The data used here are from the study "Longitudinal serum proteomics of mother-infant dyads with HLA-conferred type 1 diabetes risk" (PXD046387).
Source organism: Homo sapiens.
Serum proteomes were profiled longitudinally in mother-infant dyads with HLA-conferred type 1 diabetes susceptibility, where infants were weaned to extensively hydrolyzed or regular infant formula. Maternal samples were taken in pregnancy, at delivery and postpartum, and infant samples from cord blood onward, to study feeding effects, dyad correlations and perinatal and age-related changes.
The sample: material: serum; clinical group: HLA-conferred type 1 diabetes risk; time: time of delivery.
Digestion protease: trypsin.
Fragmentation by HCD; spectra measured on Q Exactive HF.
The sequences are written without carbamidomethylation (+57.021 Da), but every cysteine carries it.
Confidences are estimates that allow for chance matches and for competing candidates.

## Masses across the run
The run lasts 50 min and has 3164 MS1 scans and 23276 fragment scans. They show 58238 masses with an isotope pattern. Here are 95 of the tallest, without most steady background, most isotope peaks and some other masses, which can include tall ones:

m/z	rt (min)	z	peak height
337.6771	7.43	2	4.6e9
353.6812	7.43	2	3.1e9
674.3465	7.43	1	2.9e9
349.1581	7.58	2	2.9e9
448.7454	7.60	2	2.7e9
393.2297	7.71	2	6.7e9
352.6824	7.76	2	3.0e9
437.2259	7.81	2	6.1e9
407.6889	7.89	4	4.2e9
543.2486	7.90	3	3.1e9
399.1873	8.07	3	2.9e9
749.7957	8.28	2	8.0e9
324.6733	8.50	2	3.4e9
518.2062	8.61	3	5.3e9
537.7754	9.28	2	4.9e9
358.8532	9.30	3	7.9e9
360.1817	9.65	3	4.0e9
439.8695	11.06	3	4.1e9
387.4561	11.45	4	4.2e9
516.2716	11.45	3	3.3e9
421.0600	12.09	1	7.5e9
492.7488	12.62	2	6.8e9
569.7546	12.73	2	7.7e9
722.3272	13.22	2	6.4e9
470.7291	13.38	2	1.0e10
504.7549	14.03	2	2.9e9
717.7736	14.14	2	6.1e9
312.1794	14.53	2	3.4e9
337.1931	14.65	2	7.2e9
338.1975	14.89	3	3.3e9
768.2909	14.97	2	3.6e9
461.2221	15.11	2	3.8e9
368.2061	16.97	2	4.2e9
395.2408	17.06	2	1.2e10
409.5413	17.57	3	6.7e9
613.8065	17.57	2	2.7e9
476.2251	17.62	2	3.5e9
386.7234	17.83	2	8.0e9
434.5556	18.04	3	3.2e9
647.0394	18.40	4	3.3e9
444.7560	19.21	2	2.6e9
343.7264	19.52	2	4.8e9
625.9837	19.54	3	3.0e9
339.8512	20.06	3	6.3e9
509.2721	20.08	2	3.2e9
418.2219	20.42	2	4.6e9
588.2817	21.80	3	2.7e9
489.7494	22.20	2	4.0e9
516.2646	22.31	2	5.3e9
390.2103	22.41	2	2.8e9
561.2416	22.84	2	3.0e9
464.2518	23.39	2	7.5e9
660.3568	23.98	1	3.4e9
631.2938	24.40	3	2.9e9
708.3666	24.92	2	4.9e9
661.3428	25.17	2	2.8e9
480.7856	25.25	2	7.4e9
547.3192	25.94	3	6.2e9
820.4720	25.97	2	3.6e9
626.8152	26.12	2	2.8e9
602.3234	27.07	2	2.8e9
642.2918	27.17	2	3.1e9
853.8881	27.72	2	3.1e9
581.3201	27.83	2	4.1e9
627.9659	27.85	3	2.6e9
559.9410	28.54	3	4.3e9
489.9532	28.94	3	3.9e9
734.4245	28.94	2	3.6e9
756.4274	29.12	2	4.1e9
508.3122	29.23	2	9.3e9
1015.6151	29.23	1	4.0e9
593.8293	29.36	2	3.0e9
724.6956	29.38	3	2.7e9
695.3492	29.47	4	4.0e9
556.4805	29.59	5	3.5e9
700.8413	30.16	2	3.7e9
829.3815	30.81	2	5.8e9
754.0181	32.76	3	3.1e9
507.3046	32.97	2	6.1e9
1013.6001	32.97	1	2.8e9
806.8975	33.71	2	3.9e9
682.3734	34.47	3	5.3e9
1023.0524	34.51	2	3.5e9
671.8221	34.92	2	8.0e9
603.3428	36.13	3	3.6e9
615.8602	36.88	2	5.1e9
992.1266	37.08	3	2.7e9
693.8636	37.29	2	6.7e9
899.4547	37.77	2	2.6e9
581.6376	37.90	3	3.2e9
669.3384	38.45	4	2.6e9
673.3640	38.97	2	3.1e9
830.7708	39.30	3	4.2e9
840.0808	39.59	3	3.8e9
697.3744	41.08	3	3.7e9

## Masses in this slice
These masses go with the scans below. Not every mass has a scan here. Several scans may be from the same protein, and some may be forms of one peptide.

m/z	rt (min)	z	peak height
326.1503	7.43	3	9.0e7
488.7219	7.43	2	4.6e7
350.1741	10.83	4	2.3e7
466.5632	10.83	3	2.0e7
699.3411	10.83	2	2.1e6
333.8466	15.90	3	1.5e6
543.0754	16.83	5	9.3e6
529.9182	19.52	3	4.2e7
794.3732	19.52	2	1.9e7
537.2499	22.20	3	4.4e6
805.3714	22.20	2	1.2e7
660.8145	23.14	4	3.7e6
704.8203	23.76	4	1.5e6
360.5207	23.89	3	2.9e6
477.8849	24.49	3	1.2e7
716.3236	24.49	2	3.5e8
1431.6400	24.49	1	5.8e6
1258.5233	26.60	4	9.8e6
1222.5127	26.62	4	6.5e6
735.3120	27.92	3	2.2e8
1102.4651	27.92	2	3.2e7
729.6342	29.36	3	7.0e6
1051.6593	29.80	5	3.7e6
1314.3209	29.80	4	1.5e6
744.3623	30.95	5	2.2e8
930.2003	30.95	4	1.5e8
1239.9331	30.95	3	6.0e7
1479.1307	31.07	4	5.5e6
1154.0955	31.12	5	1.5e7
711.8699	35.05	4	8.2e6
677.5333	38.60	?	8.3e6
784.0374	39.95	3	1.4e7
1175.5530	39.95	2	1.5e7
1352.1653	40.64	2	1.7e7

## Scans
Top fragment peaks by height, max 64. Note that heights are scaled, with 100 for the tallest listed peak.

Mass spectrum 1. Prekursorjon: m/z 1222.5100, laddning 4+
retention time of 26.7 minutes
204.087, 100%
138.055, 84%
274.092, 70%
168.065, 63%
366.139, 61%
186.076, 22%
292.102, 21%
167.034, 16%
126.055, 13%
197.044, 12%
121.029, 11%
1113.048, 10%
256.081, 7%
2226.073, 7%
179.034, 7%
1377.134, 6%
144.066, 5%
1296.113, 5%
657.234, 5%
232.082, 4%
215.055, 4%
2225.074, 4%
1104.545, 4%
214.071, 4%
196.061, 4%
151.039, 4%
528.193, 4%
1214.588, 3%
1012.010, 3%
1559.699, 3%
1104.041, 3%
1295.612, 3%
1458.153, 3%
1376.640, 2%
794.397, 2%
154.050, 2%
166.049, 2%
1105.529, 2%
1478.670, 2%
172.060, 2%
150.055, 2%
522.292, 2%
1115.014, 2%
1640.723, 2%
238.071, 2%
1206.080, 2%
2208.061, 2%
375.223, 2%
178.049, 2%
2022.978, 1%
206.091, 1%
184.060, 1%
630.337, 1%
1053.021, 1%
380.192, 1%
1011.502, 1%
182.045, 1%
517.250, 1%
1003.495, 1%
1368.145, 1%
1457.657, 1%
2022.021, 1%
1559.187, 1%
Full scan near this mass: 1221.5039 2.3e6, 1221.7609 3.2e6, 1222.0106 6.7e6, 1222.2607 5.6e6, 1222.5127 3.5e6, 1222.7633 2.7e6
Assignments: y3 +LDK = 375.223 | y4 +F = 522.292 | y7 +SNA = 794.397 | b3 +ELH = 380.192 | b4 +H = 517.250 | b5 +L = 630.337 | ox HexNAc fragment = 138.055 | ox HexNAc fragment = 144.066 | ox HexNAc-2H2O = 168.065 | ox HexNAc-H2O = 186.076 | ox HexNAc = 204.087 | ox HexHexNAc = 366.139 | ox Hex2HexNAc = 528.193 | Y0^2+ = 1011.502 | Y1^2+ = 1113.048 | Y2^2+ = 1214.588 | Y3^2+ = 1295.612 | Y4^2+ = 1376.640 | Y5^2+ = 1457.657 | Y1 = 2225.074 | Y0^2+ M+1 = 1012.010 | Y3^2+ M+1 = 1296.113 | Y4^2+ M+1 = 1377.134 | Y5^2+ M+1 = 1458.153 | Y1 M+1 = 2226.073
Peptide: ELHHLQEQNVSNAFLDK, glycosylated (about 2864 Da of glycan, composition uncertain), taking the precursor as the M+1 isotope peak, probability 0.90
Protein: Ceruloplasmin (CP, P00450)

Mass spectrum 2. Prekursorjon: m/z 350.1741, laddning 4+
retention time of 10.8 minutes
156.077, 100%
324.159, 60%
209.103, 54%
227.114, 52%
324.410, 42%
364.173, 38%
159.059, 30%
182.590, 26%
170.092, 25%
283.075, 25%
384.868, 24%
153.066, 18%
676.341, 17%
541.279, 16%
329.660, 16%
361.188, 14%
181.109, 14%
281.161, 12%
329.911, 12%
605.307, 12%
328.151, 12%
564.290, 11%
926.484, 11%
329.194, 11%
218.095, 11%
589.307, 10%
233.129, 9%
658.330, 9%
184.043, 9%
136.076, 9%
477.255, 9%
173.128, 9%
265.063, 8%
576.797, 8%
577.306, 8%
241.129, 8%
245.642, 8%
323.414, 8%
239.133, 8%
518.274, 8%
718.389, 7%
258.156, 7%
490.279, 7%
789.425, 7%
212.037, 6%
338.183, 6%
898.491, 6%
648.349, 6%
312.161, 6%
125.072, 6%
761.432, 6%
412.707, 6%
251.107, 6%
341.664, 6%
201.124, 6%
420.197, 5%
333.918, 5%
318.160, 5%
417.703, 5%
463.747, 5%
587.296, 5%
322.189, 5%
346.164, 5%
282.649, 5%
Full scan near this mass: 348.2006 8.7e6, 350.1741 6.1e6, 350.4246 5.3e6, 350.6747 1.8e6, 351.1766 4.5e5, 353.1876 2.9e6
Assignments: y1 +H = 156.077 | y2 +A = 227.114 | y3 +H = 364.173 | y3^2+ = 182.590 | y4 +I = 477.255 | y4^2+ = 239.133 | y5 +S = 564.290 | y5^2+ = 282.649 | y7^2+ +PY = 412.707 | y9^2+ +TR = 541.279 | y9^3+ = 361.188 | y10^2+ +A = 576.797 | y10^3+ = 384.868 | b7^2+ = 417.703 | y2-H2O = 209.103 | y3-H2O = 346.164 | a2 = 218.095 | internal IHA = 322.189 | internal ATR = 329.194 | internal SIH = 338.183 | internal TRPY = 518.274 | immonium Y = 136.076
Peptide: NMATRPYSIHAH, probability 0.99
Protein: Ceruloplasmin (CP, P00450)

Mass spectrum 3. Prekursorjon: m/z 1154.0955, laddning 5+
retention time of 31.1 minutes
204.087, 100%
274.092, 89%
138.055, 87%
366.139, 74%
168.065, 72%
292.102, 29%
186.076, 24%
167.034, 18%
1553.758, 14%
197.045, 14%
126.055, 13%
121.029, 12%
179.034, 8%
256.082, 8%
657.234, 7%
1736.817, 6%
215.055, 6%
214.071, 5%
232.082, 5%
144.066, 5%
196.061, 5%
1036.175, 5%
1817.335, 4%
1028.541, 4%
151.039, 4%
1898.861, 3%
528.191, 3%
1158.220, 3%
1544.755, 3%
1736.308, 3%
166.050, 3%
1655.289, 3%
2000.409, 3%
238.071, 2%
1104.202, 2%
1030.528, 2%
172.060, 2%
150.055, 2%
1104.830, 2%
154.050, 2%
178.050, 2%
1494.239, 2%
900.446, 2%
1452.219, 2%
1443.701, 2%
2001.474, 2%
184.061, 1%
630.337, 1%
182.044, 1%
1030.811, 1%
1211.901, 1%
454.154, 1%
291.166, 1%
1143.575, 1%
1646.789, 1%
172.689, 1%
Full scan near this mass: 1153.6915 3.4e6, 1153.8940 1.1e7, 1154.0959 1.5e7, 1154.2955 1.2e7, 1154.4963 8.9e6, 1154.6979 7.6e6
Assignments: y3 +GSK = 291.166 | y8 = 900.446 | y9 +K = 1028.541 | y10 +D = 1143.575 | b5 = 630.337 | ox HexNAc fragment = 138.055 | ox HexNAc fragment = 144.066 | ox HexNAc-2H2O = 168.065 | ox HexNAc-H2O = 186.076 | ox HexNAc = 204.087 | ox NeuAc-H2O = 274.092 | ox NeuAc = 292.102 | ox HexHexNAc = 366.139 | ox Hex2HexNAc = 528.191 | ox HexHexNAcNeuAc = 657.234 | Y1^3+ = 1036.175 | Y4^3+ = 1211.901 | Y0^2+ = 1452.219 | Y1^2+ = 1553.758 | Y2^2+ = 1655.289
Peptide: ELHHLQEQN(HexNAc5Hex6NeuAc3)VSNAFLDKGEFYIGSK selected as M+2, probability 0.90
Protein: Ceruloplasmin (CP, P00450)

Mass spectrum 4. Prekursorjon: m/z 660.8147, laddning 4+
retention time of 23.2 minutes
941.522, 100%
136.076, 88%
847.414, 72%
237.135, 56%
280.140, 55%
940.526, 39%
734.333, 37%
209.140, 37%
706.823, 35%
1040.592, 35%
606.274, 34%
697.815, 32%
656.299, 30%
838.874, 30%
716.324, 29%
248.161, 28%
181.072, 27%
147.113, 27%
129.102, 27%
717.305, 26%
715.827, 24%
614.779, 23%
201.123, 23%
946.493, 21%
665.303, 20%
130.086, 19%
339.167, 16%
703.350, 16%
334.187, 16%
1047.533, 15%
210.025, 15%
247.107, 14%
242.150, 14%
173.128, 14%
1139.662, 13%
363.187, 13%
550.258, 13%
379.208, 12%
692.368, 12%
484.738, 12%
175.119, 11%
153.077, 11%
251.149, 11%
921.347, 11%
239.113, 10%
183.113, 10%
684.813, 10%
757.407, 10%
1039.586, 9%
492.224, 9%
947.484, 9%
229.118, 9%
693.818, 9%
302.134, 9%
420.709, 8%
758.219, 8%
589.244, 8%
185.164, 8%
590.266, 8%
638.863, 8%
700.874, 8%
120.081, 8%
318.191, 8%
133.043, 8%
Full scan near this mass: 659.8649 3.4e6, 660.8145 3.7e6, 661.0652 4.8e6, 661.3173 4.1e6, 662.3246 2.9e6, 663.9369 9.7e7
Assignments: y1 +K = 147.113 | y2 +T = 248.161 | y3 +D = 363.187 | y4 +E = 492.224 | y5 +N = 606.274 | y6 +Q = 734.333 | y7 +L = 847.414 | y8 +V = 946.493 | y9 +T = 1047.533 | b2 +HV = 237.135 | b5 +TDH = 590.266 | b6 +I = 703.350 | b7^2+ +H = 420.709 | b9^2+ +AG = 484.738 | b10^2+ +M = 550.258 | b11^2+ +E = 614.779 | b12^2+ +T = 665.303 | b13^2+ +T = 715.827 | y1-H2O = 129.102 | y1-NH3 = 130.086 | y5-NH3 = 589.244 | y6-H2O = 716.324 | y6-NH3 = 717.305 | b13-H2O^2+ = 706.823 | b15-H2O^2+ = 838.874 | a2 = 209.140 | internal VT-CO = 173.128 | internal VT-H2O = 183.113 | internal VT = 201.123 | internal LQ = 242.150 | internal HI = 251.149 | internal IHAG = 379.208 | immonium Y = 136.076
Peptide: HVTDHIHAGMETTYTVLQNEDTK, probability 0.99
Protein: Ceruloplasmin (CP, P00450)

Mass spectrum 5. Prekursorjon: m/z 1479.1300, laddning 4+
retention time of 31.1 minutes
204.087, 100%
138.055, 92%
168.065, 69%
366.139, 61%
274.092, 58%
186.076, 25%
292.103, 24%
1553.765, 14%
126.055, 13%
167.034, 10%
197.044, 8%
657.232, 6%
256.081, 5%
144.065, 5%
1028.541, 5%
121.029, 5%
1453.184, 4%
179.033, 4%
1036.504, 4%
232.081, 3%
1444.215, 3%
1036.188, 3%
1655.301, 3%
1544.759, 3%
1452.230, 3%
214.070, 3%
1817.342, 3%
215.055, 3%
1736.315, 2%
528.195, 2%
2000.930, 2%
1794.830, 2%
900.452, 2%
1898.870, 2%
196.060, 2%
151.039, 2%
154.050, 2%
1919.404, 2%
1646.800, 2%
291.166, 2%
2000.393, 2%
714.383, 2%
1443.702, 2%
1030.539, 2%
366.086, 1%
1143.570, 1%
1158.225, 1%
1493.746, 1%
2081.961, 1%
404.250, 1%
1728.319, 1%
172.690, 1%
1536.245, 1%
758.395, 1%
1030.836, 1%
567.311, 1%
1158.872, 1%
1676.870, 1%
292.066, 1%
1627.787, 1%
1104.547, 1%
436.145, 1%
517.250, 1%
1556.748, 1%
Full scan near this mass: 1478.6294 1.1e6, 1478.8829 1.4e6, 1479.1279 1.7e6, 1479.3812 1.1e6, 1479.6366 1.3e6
Assignments: y3 +GSK = 291.166 | y4 +I = 404.250 | y5 +Y = 567.311 | y6 +F = 714.383 | y8 +GE = 900.452 | y9 +K = 1028.541 | y10 +D = 1143.570 | b4 = 517.250 | b6 +LQ = 758.395 | ox HexNAc fragment = 138.055 | ox HexNAc fragment = 144.065 | ox HexNAc-2H2O = 168.065 | ox HexNAc-H2O = 186.076 | ox HexNAc = 204.087 | ox HexHexNAc = 366.139 | ox Hex2HexNAc = 528.195 | Y0^2+ = 1452.230 | Y1^2+ = 1553.765 | Y2^2+ = 1655.301 | Y2+Fuc^2+ = 1728.319 | Y3^2+ = 1736.315 | Y4^2+ = 1817.342
Peptide: ELHHLQEQNVSNAFLDKGEFYIGSK carrying about 3010 Da of N-glycan of unsettled composition, probability 0.90
Protein: Ceruloplasmin (CP, P00450)

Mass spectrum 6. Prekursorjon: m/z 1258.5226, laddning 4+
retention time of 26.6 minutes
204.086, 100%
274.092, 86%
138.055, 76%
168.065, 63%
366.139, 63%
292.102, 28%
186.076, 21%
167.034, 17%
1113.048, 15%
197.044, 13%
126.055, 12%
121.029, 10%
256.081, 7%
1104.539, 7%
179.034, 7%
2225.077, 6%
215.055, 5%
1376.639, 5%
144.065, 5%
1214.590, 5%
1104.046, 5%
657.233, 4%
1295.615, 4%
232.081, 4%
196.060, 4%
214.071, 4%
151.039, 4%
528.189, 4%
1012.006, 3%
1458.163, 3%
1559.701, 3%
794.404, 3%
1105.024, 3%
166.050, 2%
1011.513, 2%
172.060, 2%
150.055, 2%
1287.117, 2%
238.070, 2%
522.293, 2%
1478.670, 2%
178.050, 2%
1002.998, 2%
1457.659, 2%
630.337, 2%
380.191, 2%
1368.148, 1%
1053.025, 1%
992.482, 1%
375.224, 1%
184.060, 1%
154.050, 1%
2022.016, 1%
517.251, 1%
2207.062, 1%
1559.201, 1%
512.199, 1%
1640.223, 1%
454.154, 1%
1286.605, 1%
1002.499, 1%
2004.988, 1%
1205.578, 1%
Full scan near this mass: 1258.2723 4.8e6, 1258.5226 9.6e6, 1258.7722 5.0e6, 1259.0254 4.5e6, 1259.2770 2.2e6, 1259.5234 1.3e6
Assignments: y3 +LDK = 375.224 | y4 +F = 522.293 | y7 +SNA = 794.404 | b3 +ELH = 380.191 | b4 +H = 517.251 | b5 +L = 630.337 | ox HexNAc fragment = 138.055 | ox HexNAc fragment = 144.065 | ox HexNAc-2H2O = 168.065 | ox HexNAc-H2O = 186.076 | ox HexNAc = 204.086 | ox NeuAc-H2O = 274.092 | ox NeuAc = 292.102 | ox HexHexNAc = 366.139 | ox HexHexNAcFuc = 512.199 | ox Hex2HexNAc = 528.189 | ox HexHexNAcNeuAc = 657.233 | Y0^2+ = 1011.513 | Y1^2+ = 1113.048 | Y2^2+ = 1214.590 | Y3^2+ = 1295.615 | Y4^2+ = 1376.639 | Y5^2+ = 1457.659 | Y0 = 2022.016 | Y1 = 2225.077 | Y0^2+ M+1 = 1012.006 | Y5^2+ M+1 = 1458.163
Peptide: ELHHLQEQN(HexNAc5Hex6Fuc1NeuAc3)VSNAFLDK selected as M+2, probability 0.90
Protein: Ceruloplasmin (CP, P00450)

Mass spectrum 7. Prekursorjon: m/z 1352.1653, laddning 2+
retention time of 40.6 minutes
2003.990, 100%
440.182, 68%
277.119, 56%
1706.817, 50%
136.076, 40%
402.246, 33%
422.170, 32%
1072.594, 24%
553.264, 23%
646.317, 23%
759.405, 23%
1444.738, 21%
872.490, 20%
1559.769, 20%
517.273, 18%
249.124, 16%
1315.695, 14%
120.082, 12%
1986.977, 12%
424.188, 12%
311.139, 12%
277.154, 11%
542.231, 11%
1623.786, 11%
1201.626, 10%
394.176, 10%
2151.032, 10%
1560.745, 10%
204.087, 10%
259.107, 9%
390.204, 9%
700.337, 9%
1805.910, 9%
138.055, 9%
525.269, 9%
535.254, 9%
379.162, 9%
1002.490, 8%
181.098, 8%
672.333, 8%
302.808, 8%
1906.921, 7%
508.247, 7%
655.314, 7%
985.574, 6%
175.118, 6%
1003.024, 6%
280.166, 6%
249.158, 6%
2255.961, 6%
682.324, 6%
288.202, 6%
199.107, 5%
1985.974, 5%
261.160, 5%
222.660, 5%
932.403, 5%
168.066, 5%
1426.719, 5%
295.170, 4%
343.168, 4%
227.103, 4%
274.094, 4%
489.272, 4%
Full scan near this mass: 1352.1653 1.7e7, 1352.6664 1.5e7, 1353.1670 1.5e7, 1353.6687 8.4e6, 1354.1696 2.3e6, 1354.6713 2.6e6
Assignments: y1 +R = 175.118 | y2 +I = 288.202 | y3 +N = 402.246 | y4 +D = 517.273 | y5 +E = 646.317 | y6 +L = 759.405 | y7 +L = 872.490 | y8 +L = 985.574 | y9 +S = 1072.594 | y10 +E = 1201.626 | y11 +N = 1315.695 | y12 +E = 1444.738 | y13 +D = 1559.769 | y14 +F = 1706.817 | y15 +V = 1805.910 | y16 +T = 1906.921 | y17 +P = 2003.990 | y17^2+ = 1002.490 | y18 +F = 2151.032 | b2 +EF = 277.119 | b3 +Y = 440.182 | b4 +L = 553.264 | b5 +F = 700.337 | y12-H2O = 1426.719 | y17-H2O = 1985.974 | y17-NH3 = 1986.977 | b2-H2O = 259.107 | b3-H2O = 422.170 | b4-H2O = 535.254 | b5-H2O = 682.324 | a2 = 249.124 | a4 = 525.269 | internal PT-H2O = 181.098 | internal PT = 199.107 | internal YL-CO = 249.158 | internal LF = 261.160 | internal YL = 277.154 | internal FY = 311.139 | immonium F = 120.082 | immonium Y = 136.076
Peptide: EFYLFPTVFDENESLLLEDNIR, probability 0.99
Protein: Ceruloplasmin (CP, P00450)

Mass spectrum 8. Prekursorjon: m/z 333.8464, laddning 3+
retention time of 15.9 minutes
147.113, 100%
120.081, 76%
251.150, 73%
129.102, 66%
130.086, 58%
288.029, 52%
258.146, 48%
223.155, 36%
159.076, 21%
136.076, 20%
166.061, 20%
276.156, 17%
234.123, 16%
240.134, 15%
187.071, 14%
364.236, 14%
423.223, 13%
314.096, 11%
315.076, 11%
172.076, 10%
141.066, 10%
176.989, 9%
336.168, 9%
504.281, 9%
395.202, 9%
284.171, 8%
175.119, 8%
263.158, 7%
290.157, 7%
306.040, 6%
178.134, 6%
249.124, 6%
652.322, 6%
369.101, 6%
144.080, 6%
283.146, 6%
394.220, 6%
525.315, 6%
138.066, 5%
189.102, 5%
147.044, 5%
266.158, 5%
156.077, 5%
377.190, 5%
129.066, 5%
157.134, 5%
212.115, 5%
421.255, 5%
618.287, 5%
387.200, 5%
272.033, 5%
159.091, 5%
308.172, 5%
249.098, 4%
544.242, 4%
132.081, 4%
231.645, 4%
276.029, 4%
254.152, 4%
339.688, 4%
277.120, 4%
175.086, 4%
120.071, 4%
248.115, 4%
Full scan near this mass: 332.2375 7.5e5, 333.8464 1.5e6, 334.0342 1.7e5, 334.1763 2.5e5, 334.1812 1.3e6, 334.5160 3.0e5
Assignments: y1 +K = 147.113 | y2 +E = 276.156 | y3 +F = 423.223 | y3^2+ = 212.115 | b2 +IH = 251.150 | b3 +I = 364.236 | b4 +G = 421.255 | y1-H2O = 129.102 | y1-NH3 = 130.086 | y2-H2O = 258.146 | y6-H2O = 618.287 | a2 = 223.155 | internal IGS(-h2o) = 240.134 | internal FE-CO = 249.124 | internal FE = 277.120 | internal HIG = 308.172 | internal HIGS(-h2o) = 377.190 | immonium F = 120.081
Peptide: IHIGS(-h2o)SFEK, probability 0.45 / IHIGSS(-h2o)FEK, probability 0.45
These differ only in where the modification sits.
Protein: Carboxypeptidase B2 (CPB2, Q96IY4)

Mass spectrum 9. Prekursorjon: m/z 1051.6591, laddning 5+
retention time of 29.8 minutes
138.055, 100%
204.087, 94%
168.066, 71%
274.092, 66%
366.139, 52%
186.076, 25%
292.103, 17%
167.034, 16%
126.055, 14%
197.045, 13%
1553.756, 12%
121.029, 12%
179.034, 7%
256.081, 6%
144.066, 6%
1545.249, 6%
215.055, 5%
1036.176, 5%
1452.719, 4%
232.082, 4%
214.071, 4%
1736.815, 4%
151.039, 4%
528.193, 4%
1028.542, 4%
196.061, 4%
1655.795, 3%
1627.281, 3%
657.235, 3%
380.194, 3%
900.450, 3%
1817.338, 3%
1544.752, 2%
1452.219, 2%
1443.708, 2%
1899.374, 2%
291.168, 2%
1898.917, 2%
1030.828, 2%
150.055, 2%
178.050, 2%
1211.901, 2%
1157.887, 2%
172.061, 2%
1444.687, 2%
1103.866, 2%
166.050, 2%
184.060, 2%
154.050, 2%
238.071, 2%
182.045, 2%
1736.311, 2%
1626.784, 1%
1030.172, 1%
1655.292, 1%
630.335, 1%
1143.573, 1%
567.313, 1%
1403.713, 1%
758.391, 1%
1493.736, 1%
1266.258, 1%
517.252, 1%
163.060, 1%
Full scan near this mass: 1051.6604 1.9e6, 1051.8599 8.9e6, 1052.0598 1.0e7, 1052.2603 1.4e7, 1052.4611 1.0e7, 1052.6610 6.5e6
Assignments: y3 +GSK = 291.168 | y5 +YI = 567.313 | y8 +GEF = 900.450 | y9 +K = 1028.542 | y10 +D = 1143.573 | y12 +FL = 1403.713 | b3 +ELH = 380.194 | b4 +H = 517.252 | b5 +L = 630.335 | b6 +Q = 758.391 | ox HexNAc fragment = 138.055 | ox HexNAc fragment = 144.066 | ox HexNAc-2H2O = 168.066 | ox HexNAc-H2O = 186.076 | ox HexNAc = 204.087 | ox NeuAc-H2O = 274.092 | ox NeuAc = 292.103 | ox HexHexNAc = 366.139 | ox Hex2HexNAc = 528.193 | ox HexHexNAcNeuAc = 657.235 | Y1^3+ = 1036.176 | Y2^3+ = 1103.866 | Y3^3+ = 1157.887 | Y4^3+ = 1211.901 | Y0^2+ = 1452.219 | Y1^2+ = 1553.756 | Y1+Fuc^2+ = 1626.784 | Y2^2+ = 1655.292 | Y3^2+ = 1736.311 | Y4^2+ = 1817.338 | Y0^2+ M+1 = 1452.719 | Y1+Fuc^2+ M+1 = 1627.281 | Y2^2+ M+1 = 1655.795 | Y3^2+ M+1 = 1736.815
Peptide: ELHHLQEQN(HexNAc4Hex5Fuc1NeuAc2)VSNAFLDKGEFYIGSK, probability 0.90
Protein: Ceruloplasmin (CP, P00450)

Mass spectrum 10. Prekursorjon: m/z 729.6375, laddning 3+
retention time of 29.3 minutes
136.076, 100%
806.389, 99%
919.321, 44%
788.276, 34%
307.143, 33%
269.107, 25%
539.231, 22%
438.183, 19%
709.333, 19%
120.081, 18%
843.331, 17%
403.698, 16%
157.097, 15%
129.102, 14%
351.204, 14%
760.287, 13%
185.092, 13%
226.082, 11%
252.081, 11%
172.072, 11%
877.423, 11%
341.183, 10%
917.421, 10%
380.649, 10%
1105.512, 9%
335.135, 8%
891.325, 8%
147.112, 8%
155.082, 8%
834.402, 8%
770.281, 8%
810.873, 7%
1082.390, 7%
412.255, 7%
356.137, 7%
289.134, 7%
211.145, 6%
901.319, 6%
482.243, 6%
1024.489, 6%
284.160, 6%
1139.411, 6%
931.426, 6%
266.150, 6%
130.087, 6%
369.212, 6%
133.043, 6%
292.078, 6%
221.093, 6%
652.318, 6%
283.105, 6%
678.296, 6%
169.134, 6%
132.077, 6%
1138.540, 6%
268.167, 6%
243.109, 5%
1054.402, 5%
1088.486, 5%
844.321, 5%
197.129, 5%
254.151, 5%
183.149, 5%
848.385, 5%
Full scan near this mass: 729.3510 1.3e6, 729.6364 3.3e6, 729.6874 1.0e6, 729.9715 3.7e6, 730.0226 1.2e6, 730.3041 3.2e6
Assignments: y1 +K = 147.112 | y2 +C = 307.143 | y3 +M = 438.183 | y4 +T = 539.231 | y5 +L = 652.318 | y6 +G = 709.333 | y7 +P = 806.389 | y7^2+ = 403.698 | y10 +GNQ = 1105.512 | b2 +MH = 269.107 | b3 +S = 356.137 | b8 = 919.321 | b9 +Y = 1082.390 | b10 +G = 1139.411 | y1-H2O = 129.102 | y1-NH3 = 130.087 | y2-H2O = 289.134 | y8-NH3 = 917.421 | y10-NH3 = 1088.486 | b7-H2O = 770.281 | b8-H2O = 901.319 | a8 = 891.325 | internal PG = 155.082 | internal GN = 172.072 | internal YG = 221.093 | internal NQ = 243.109 | internal PGL = 268.167 | internal MC = 292.078 | internal YGN = 335.135 | internal PGLT = 369.212 | immonium F = 120.081 | immonium C(cam) = 133.043 | immonium Y = 136.076
Peptide: MHSMN(-nh3)GFMYGNQPGLTMCK, probability 0.70
Protein: Ceruloplasmin (CP, P00450), if the peptide is right

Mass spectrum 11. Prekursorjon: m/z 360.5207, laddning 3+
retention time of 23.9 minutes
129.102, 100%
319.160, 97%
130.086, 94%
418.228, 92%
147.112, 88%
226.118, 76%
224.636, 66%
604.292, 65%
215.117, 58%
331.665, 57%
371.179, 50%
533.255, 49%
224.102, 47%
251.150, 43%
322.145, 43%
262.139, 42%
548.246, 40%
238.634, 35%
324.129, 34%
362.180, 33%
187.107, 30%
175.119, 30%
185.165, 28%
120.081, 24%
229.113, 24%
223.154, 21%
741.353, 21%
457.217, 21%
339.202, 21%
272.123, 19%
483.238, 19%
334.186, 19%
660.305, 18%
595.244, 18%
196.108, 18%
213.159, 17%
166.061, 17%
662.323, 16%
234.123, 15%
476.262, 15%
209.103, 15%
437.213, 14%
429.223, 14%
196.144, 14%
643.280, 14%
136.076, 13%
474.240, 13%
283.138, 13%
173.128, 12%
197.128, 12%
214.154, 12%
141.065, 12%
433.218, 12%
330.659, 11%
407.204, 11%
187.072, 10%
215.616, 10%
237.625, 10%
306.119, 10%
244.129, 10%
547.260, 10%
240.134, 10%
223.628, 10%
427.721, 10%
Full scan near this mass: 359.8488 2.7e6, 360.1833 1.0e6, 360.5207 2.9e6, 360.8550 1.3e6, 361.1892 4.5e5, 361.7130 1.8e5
Assignments: y1 +K = 147.112 | y2 +D = 262.139 | y3 +G = 319.160 | y4 +V = 418.228 | y5 +D = 533.255 | y6 +A = 604.292 | y7 +H = 741.353 | y7^2+ = 371.179 | y8^2+ +L = 427.721 | b2 +PQ = 226.118 | b3 +L = 339.202 | b4 +H = 476.262 | b4^2+ = 238.634 | b6 +AD = 662.323 | b6^2+ = 331.665 | y1-H2O = 129.102 | y1-NH3 = 130.086 | y2-H2O = 244.129 | y9-NH3^2+ = 483.238 | internal AD = 187.072 | internal HA = 209.103 | internal LH-CO = 223.154 | internal LH = 251.150 | internal DVG = 272.123 | internal HAD = 324.129 | internal LHAD = 437.213
Peptide: PQLHADVGDK, probability 0.99
Protein: Ceruloplasmin (CP, P00450)

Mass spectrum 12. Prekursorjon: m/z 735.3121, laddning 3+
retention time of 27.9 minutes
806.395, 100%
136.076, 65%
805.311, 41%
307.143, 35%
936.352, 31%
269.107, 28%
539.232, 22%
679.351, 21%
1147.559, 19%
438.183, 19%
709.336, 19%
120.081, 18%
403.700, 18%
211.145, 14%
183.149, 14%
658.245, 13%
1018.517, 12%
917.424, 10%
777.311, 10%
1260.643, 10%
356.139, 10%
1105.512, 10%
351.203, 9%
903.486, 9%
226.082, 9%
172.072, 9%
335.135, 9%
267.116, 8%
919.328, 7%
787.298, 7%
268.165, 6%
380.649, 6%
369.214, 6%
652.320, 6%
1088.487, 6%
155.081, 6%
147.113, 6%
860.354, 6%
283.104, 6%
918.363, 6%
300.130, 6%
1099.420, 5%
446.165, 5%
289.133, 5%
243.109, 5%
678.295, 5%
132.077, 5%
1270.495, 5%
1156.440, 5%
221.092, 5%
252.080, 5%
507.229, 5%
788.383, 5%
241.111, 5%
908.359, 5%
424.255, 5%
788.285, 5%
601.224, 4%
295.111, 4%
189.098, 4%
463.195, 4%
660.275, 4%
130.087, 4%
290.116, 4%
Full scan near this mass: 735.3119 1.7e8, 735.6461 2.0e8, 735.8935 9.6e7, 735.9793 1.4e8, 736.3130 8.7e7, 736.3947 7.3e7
Assignments: y1 +K = 147.113 | y2 +C = 307.143 | y3 +M = 438.183 | y4 +T = 539.232 | y5 +L = 652.320 | y6 +G = 709.336 | y7 +P = 806.395 | y7^2+ = 403.700 | y10 +GNQ = 1105.512 | b2 +MH = 269.107 | b3 +S = 356.139 | b5 +MN = 601.224 | b6 +G = 658.245 | b7 +F = 805.311 | b8 +M = 936.352 | b9 +Y = 1099.420 | b10 +G = 1156.440 | b11 +N = 1270.495 | y1-NH3 = 130.087 | y2-H2O = 289.133 | y2-NH3 = 290.116 | y7-H2O = 788.383 | y8-NH3 = 917.424 | y10-NH3 = 1088.487 | b7-H2O = 787.298 | b7-NH3 = 788.285 | b8-NH3 = 919.328 | a2 = 241.111 | a8 = 908.359 | internal PG = 155.081 | internal NG = 172.072 | internal YG = 221.092 | internal NQ = 243.109 | internal MY-CO = 267.116 | internal PGL = 268.165 | internal MY = 295.111 | internal GNQ = 300.130 | internal YGN = 335.135 | internal PGLT = 369.214 | internal YGNQ = 463.195 | immonium F = 120.081 | immonium Y = 136.076
Peptide: MHSMNGFMYGNQPGLTMCK, probability 0.99
Protein: Ceruloplasmin (CP, P00450)
Likely interfering peptide: IPIEDGSGEVVLSR/2 at m/z 735.89, with b2 = 211.145 | y9 = 903.486 | y10 = 1018.517 | y11 = 1147.559 | y12 = 1260.643

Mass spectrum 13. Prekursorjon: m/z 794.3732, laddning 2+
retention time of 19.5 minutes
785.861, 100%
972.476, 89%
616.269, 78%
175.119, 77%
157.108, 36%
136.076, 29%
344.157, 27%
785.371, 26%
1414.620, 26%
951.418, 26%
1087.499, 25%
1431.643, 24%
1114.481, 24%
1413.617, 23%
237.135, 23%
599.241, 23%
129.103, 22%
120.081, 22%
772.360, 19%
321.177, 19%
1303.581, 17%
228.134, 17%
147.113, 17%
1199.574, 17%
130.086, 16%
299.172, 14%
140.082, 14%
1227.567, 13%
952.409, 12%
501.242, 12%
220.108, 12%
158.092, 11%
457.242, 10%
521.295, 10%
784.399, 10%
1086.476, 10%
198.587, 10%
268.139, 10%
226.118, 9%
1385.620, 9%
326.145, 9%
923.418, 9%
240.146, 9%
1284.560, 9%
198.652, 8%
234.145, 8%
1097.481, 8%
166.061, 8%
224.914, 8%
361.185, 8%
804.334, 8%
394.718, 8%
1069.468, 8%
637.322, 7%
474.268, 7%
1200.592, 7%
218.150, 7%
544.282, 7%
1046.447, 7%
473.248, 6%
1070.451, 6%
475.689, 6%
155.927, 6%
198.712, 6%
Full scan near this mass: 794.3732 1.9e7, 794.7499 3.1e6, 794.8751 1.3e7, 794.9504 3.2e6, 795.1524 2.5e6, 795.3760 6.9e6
Assignments: y1 +R = 175.119 | y3 +GE = 361.185 | y4 +L = 474.268 | y6 +FY = 784.399 | y8 +ST = 972.476 | y9 +D = 1087.499 | y11 +SE = 1303.581 | y12 +Q = 1431.643 | b4 = 501.242 | b5 +D = 616.269 | b8 +STF = 951.418 | b9 +Y = 1114.481 | b10 +L = 1227.567 | b12 +GE = 1413.617 | y1-H2O = 157.108 | y1-NH3 = 158.092 | y3-NH3 = 344.157 | y4-NH3 = 457.242 | y12-NH3 = 1414.620 | b2-NH3 = 268.139 | b5-NH3 = 599.241 | a4 = 473.248 | a8 = 923.418 | a10 = 1199.574 | precursor-H2O^2+ = 785.371 | precursor-NH3^2+ = 785.861 | immonium F = 120.081 | immonium Y = 136.076
Peptide: RQSEDSTFYLGER, probability 0.99
Protein: Ceruloplasmin (CP, P00450)

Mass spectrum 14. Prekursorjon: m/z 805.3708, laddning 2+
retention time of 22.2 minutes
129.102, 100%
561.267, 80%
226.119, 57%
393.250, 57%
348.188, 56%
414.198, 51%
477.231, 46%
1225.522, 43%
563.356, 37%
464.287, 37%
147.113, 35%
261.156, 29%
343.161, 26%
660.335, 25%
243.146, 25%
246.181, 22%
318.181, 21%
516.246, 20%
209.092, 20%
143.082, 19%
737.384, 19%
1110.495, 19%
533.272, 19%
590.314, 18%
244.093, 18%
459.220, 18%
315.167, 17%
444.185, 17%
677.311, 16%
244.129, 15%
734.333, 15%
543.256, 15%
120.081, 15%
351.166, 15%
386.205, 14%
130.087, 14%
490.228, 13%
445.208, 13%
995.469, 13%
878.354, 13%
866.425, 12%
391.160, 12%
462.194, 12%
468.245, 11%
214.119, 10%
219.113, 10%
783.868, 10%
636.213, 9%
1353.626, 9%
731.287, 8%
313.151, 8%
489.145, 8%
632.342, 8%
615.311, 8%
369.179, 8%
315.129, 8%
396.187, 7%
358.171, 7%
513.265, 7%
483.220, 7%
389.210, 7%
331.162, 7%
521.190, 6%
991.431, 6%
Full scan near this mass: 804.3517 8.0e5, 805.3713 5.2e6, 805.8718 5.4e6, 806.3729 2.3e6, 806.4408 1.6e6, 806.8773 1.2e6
Assignments: y1 +K = 147.113 | y2 +N = 261.156 | y3 +S = 348.188 | y4 +E = 477.231 | y5 +I = 590.314 | y6 +F = 737.384 | y7 +E = 866.425 | y8 +E = 995.469 | y9 +D = 1110.495 | y10 +D = 1225.522 | y11 +K = 1353.626 | y11^2+ = 677.311 | y12^2+ +N = 734.333 | b1 +(carb)-V = 143.082 | y1-H2O = 129.102 | y1-NH3 = 130.087 | y2-H2O = 243.146 | y2-NH3 = 244.129 | y3-NH3 = 331.162 | y4-H2O = 459.220 | b4-NH3 = 483.220 | internal NKD = 358.171 | internal DDEE = 489.145 | internal DEEF = 521.190 | immonium F = 120.081
Peptide: (carb)-VNKDDEEFIESNK, probability 0.90
Protein: Ceruloplasmin (CP, P00450)

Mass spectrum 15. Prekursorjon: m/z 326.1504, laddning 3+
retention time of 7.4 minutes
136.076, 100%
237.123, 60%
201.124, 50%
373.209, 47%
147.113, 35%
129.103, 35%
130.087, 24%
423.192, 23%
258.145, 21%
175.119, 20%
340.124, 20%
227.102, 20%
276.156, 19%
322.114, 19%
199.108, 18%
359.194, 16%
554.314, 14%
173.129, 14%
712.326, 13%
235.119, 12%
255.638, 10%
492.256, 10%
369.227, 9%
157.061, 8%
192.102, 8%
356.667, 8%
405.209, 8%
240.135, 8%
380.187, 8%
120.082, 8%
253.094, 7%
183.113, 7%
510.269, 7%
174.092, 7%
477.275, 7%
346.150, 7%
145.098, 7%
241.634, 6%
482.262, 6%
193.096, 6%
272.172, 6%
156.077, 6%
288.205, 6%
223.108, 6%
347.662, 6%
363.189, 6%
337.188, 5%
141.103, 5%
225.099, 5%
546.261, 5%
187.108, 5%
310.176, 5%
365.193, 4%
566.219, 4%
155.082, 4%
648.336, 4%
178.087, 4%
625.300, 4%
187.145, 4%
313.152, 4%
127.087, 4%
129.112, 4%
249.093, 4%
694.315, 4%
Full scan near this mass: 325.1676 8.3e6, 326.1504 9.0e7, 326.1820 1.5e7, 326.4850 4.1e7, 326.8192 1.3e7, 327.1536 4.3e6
Assignments: y1 +K = 147.113 | y2 +E = 276.156 | y3 +P = 373.209 | y3^2+ = 187.108 | y4 +H = 510.269 | y4^2+ = 255.638 | y5 +D = 625.300 | y5^2+ = 313.152 | y6 +S = 712.326 | y6^2+ = 356.667 | y1-H2O = 129.103 | y1-NH3 = 130.087 | y2-H2O = 258.145 | y4-H2O = 492.256 | y6-H2O = 694.315 | y6-H2O^2+ = 347.662 | a2 = 237.123 | internal PE-CO = 199.108 | internal DH-CO = 225.099 | internal PE = 227.102 | internal HP = 235.119 | internal DH = 253.094 | internal SDH-H2O = 322.114 | internal SDH = 340.124 | immonium Y = 136.076
Peptide: TYSDHPEK, probability 0.99
Protein: Ceruloplasmin (CP, P00450)

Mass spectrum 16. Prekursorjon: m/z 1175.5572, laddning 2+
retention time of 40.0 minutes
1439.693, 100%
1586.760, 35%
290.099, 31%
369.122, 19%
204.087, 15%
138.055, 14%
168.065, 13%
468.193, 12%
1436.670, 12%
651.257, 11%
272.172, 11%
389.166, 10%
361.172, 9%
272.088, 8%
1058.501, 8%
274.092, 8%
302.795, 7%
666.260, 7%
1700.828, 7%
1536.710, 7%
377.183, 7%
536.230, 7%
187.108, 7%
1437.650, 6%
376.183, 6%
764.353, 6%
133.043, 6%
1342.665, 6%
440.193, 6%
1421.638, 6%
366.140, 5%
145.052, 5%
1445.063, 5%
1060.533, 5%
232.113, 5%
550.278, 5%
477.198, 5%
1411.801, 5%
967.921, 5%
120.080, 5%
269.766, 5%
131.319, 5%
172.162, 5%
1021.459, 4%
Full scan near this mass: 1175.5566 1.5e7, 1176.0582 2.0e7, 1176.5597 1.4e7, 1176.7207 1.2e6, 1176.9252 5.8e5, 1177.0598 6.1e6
Assignments: y2 +PR = 272.172 | y4 +MF = 550.278 | y11 = 1342.665 | y12 +P = 1439.693 | y13 +F = 1586.760 | b3 +SSD = 290.099 | b4 +V = 389.166 | b5 +F = 536.230 | b6 +D = 651.257 | b7 +I = 764.353 | b3-H2O = 272.088 | a4 = 361.172 | internal FDI = 376.183 | internal DVFD = 477.198 | immonium F = 120.080
Peptide: SSDVFDIFPGTYQTLEMFPR, probability 0.90
Protein: Ceruloplasmin (CP, P00450)

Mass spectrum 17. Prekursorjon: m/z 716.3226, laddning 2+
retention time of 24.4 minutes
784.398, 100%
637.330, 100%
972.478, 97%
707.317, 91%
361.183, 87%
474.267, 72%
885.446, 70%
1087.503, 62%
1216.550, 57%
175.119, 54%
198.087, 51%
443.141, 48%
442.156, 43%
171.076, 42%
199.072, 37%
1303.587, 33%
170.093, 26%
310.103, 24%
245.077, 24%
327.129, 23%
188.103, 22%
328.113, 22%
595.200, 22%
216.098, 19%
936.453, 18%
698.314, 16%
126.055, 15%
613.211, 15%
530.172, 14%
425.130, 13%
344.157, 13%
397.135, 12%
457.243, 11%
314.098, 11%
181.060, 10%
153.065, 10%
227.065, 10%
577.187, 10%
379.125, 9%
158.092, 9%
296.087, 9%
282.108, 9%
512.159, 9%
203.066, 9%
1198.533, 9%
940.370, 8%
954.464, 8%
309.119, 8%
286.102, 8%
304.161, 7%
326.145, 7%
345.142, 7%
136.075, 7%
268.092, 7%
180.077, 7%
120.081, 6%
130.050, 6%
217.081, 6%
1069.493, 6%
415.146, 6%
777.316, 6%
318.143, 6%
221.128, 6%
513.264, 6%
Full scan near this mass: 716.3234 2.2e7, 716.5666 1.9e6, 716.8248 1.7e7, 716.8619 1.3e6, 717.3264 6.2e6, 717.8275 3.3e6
Against scan 13, this peptide measures about 156.10 Da lighter. The peaks in common include scan 13's y1, y3, y4, y6, y8, y9 and y11. Shifted by that mass: scan 13's b4 to 345.142 (b3 here).
Assignments: y1 +R = 175.119 | y2 +E = 304.161 | y3 +G = 361.183 | y4 +L = 474.267 | y5 +Y = 637.330 | y6 +F = 784.398 | y7 +T = 885.446 | y8 +S = 972.478 | y9 +D = 1087.503 | y10 +E = 1216.550 | y11 +S = 1303.587 | b2 +QS = 216.098 | b3 +E = 345.142 | y1-NH3 = 158.092 | y3-NH3 = 344.157 | y4-NH3 = 457.243 | y8-H2O = 954.464 | y9-H2O = 1069.493 | y10-H2O = 1198.533 | b2-H2O = 198.087 | b2-NH3 = 199.072 | b3-H2O = 327.129 | b3-NH3 = 328.113 | b4-H2O = 442.156 | b4-NH3 = 443.141 | b5-NH3 = 530.172 | b8-H2O = 940.370 | a2 = 188.103 | precursor-H2O^2+ = 707.317 | internal DS = 203.066 | internal SE = 217.081 | internal ED-H2O = 227.065 | internal ED = 245.077 | immonium F = 120.081 | immonium Y = 136.075
Peptide: QSEDSTFYLGER, probability 0.99
Protein: Ceruloplasmin (CP, P00450)

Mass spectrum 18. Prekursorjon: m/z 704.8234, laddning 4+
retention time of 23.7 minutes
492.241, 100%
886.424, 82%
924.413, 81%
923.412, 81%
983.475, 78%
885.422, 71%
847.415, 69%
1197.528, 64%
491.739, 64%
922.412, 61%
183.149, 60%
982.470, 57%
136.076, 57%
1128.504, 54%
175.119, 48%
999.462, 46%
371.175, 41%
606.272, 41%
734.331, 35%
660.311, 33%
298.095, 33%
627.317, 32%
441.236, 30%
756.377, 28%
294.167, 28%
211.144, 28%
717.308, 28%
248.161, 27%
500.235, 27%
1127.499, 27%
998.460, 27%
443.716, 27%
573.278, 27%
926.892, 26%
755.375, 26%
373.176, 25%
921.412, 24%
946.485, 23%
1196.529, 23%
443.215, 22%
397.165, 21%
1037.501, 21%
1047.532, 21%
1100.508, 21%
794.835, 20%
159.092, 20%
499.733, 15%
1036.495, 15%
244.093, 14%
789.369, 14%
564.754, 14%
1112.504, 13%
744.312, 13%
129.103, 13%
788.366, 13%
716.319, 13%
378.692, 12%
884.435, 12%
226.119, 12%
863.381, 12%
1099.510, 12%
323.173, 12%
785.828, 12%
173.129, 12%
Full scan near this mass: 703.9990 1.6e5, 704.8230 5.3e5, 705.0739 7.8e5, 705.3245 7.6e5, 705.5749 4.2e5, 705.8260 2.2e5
Against scan 4, the neutral mass is about 176.03 Da heavier. The peaks in common include scan 4's y2, y5, y6, y7, y8 and y9.
Assignments: y2 +TK = 248.161 | y5 +NED = 606.272 | y6 +Q = 734.331 | y7 +L = 847.415 | y8 +V = 946.485 | y9 +T = 1047.532 | b2 +CH = 298.095 | b3 +V = 397.165 | b7 = 863.381 | b10 +HAG = 1128.504 | b10^2+ = 564.754 | y1-H2O = 129.103 | y6-H2O = 716.319 | y6-NH3 = 717.308 | b13-H2O^2+ = 744.312 | b14-H2O^2+ = 794.835 | b16-H2O^2+ = 926.892 | a10 = 1100.508 | immonium Y = 136.076
Peptide: CHVTDHIHAGM(ox)ETTYTVLQNEDTK, probability 0.90
Protein: Ceruloplasmin (CP, P00450)

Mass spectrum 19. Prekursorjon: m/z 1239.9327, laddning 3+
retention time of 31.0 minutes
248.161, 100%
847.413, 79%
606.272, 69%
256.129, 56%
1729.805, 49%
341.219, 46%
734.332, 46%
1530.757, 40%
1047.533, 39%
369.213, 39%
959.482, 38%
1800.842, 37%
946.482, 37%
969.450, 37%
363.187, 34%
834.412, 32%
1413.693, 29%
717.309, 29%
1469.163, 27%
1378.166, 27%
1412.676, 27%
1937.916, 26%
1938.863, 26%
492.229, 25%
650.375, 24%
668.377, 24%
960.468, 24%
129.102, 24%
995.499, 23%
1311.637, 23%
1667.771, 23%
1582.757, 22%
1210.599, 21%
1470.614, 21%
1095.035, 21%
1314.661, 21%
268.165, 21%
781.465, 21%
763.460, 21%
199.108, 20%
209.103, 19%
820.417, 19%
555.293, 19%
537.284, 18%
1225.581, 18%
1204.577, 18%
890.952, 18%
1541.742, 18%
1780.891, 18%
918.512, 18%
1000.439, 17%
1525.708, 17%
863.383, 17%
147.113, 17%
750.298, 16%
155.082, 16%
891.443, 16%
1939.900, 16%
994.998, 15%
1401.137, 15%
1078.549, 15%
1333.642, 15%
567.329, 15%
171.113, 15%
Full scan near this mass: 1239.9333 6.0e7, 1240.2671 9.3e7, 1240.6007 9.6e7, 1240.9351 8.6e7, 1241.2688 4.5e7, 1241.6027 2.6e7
Relative to scan 4, this peptide measures about 1077.55 Da heavier. Recurring here: that scan's y2, y3, y4, y5, y6, y7, y8 and y9. Moved by the same mass, divided by the ion's charge: scan 4's b2 to 1314.661 (b11 here), b6 to 1780.891 (b15 here), b7^2+ to 959.482 (b16^2+ here).
Assignments: y1 +K = 147.113 | y2 +T = 248.161 | y3 +D = 363.187 | y4 +E = 492.229 | y5 +N = 606.272 | y6 +Q = 734.332 | y7 +L = 847.413 | y8 +V = 946.482 | y9 +T = 1047.533 | y10 +Y = 1210.599 | y11 +T = 1311.637 | y12 +T = 1412.676 | y13 +E = 1541.742 | y15 +GM = 1729.805 | y16 +A = 1800.842 | y17 +H = 1937.916 | y17^2+ = 969.450 | y25^2+ = 1469.163 | y26^2+ +L = 1525.708 | b2 +TP = 199.108 | b3 +G = 256.129 | b4 +I = 369.213 | b5 +W = 555.293 | b6 +L = 668.377 | b7 +L = 781.465 | b8 +H = 918.512 | b9 +C = 1078.549 | b11 +HV = 1314.661 | b13 +TD = 1530.757 | b14^2+ +H = 834.412 | b15 +I = 1780.891 | b15^2+ = 890.952 | b16^2+ +H = 959.482 | b17^2+ +A = 994.998 | y1-H2O = 129.102 | y6-NH3 = 717.309 | b5-H2O = 537.284 | b6-H2O = 650.375 | b7-H2O = 763.460 | a2 = 171.113 | a4 = 341.219 | internal PG = 155.082 | internal HA = 209.103 | internal PGI = 268.165 | internal PGIWL = 567.329 | b17^2+ M+1 = 995.499
Peptide: TPGIWLLHCHVTDHIHAGMETTYTVLQNEDTK, probability 0.99
Protein: Ceruloplasmin (CP, P00450)

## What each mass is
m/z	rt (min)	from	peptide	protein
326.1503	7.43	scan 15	TYSDHPEK	CP
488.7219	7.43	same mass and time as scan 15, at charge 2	TYSDHPEK	CP
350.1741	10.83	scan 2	NMATRPYSIHAH	CP
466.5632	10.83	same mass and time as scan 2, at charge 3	NMATRPYSIHAH	CP
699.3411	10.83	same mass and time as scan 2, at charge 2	NMATRPYSIHAH	CP
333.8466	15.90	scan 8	IHIGS(-h2o)SFEK (site uncertain)	CPB2
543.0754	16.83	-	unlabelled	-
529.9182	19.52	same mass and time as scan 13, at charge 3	RQSEDSTFYLGER	CP
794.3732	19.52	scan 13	RQSEDSTFYLGER	CP
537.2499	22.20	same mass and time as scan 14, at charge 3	(carb)-VNKDDEEFIESNK	CP
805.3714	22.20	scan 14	(carb)-VNKDDEEFIESNK	CP
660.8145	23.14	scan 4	HVTDHIHAGMETTYTVLQNEDTK	CP
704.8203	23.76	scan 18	CHVTDHIHAGM(ox)ETTYTVLQNEDTK	CP
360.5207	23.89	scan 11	PQLHADVGDK	CP
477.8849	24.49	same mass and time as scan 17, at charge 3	QSEDSTFYLGER	CP
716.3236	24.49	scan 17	QSEDSTFYLGER	CP
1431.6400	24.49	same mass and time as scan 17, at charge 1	QSEDSTFYLGER	CP
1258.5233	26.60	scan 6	ELHHLQEQN(HexNAc5Hex6Fuc1NeuAc3)VSNAFLDK selected as M+2	CP
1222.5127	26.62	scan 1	ELHHLQEQNVSNAFLDK, glycosylated (about 2864 Da of glycan, composition uncertain), taking the precursor as the M+1 isotope peak	CP
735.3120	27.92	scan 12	MHSMNGFMYGNQPGLTMCK	CP
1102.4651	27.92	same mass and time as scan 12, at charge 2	MHSMNGFMYGNQPGLTMCK	CP
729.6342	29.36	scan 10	MHSMN(-nh3)GFMYGNQPGLTMCK (uncertain)	CP, if the peptide is right
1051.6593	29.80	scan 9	ELHHLQEQN(HexNAc4Hex5Fuc1NeuAc2)VSNAFLDKGEFYIGSK	CP
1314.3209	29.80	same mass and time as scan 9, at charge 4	ELHHLQEQN(HexNAc4Hex5Fuc1NeuAc2)VSNAFLDKGEFYIGSK	CP
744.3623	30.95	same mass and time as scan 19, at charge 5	TPGIWLLHCHVTDHIHAGMETTYTVLQNEDTK	CP
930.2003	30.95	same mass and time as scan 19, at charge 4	TPGIWLLHCHVTDHIHAGMETTYTVLQNEDTK	CP
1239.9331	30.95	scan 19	TPGIWLLHCHVTDHIHAGMETTYTVLQNEDTK	CP
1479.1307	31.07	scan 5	ELHHLQEQNVSNAFLDKGEFYIGSK with an N-glycan of about 3010 Da, composition not settled	CP
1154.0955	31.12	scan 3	ELHHLQEQN(HexNAc5Hex6NeuAc3)VSNAFLDKGEFYIGSK selected as M+2	CP
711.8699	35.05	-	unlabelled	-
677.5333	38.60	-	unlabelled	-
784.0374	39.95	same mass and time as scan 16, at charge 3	SSDVFDIFPGTYQTLEMFPR	CP
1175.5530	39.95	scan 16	SSDVFDIFPGTYQTLEMFPR	CP
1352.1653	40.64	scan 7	EFYLFPTVFDENESLLLEDNIR	CP

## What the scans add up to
- Scans 1, 2, 3, 4, 5, 6, 7, 9, 11, 12, 13, 14, 15, 16, 17, 18 and 19: 14 peptides of Ceruloplasmin (CP, P00450). These scans cover residues 577-598, 620-638, 720-732, 754-778, 810-819, 826-837, 937-957 and 1012-1063 of its 1065 residues. Scan 10 may belong here too.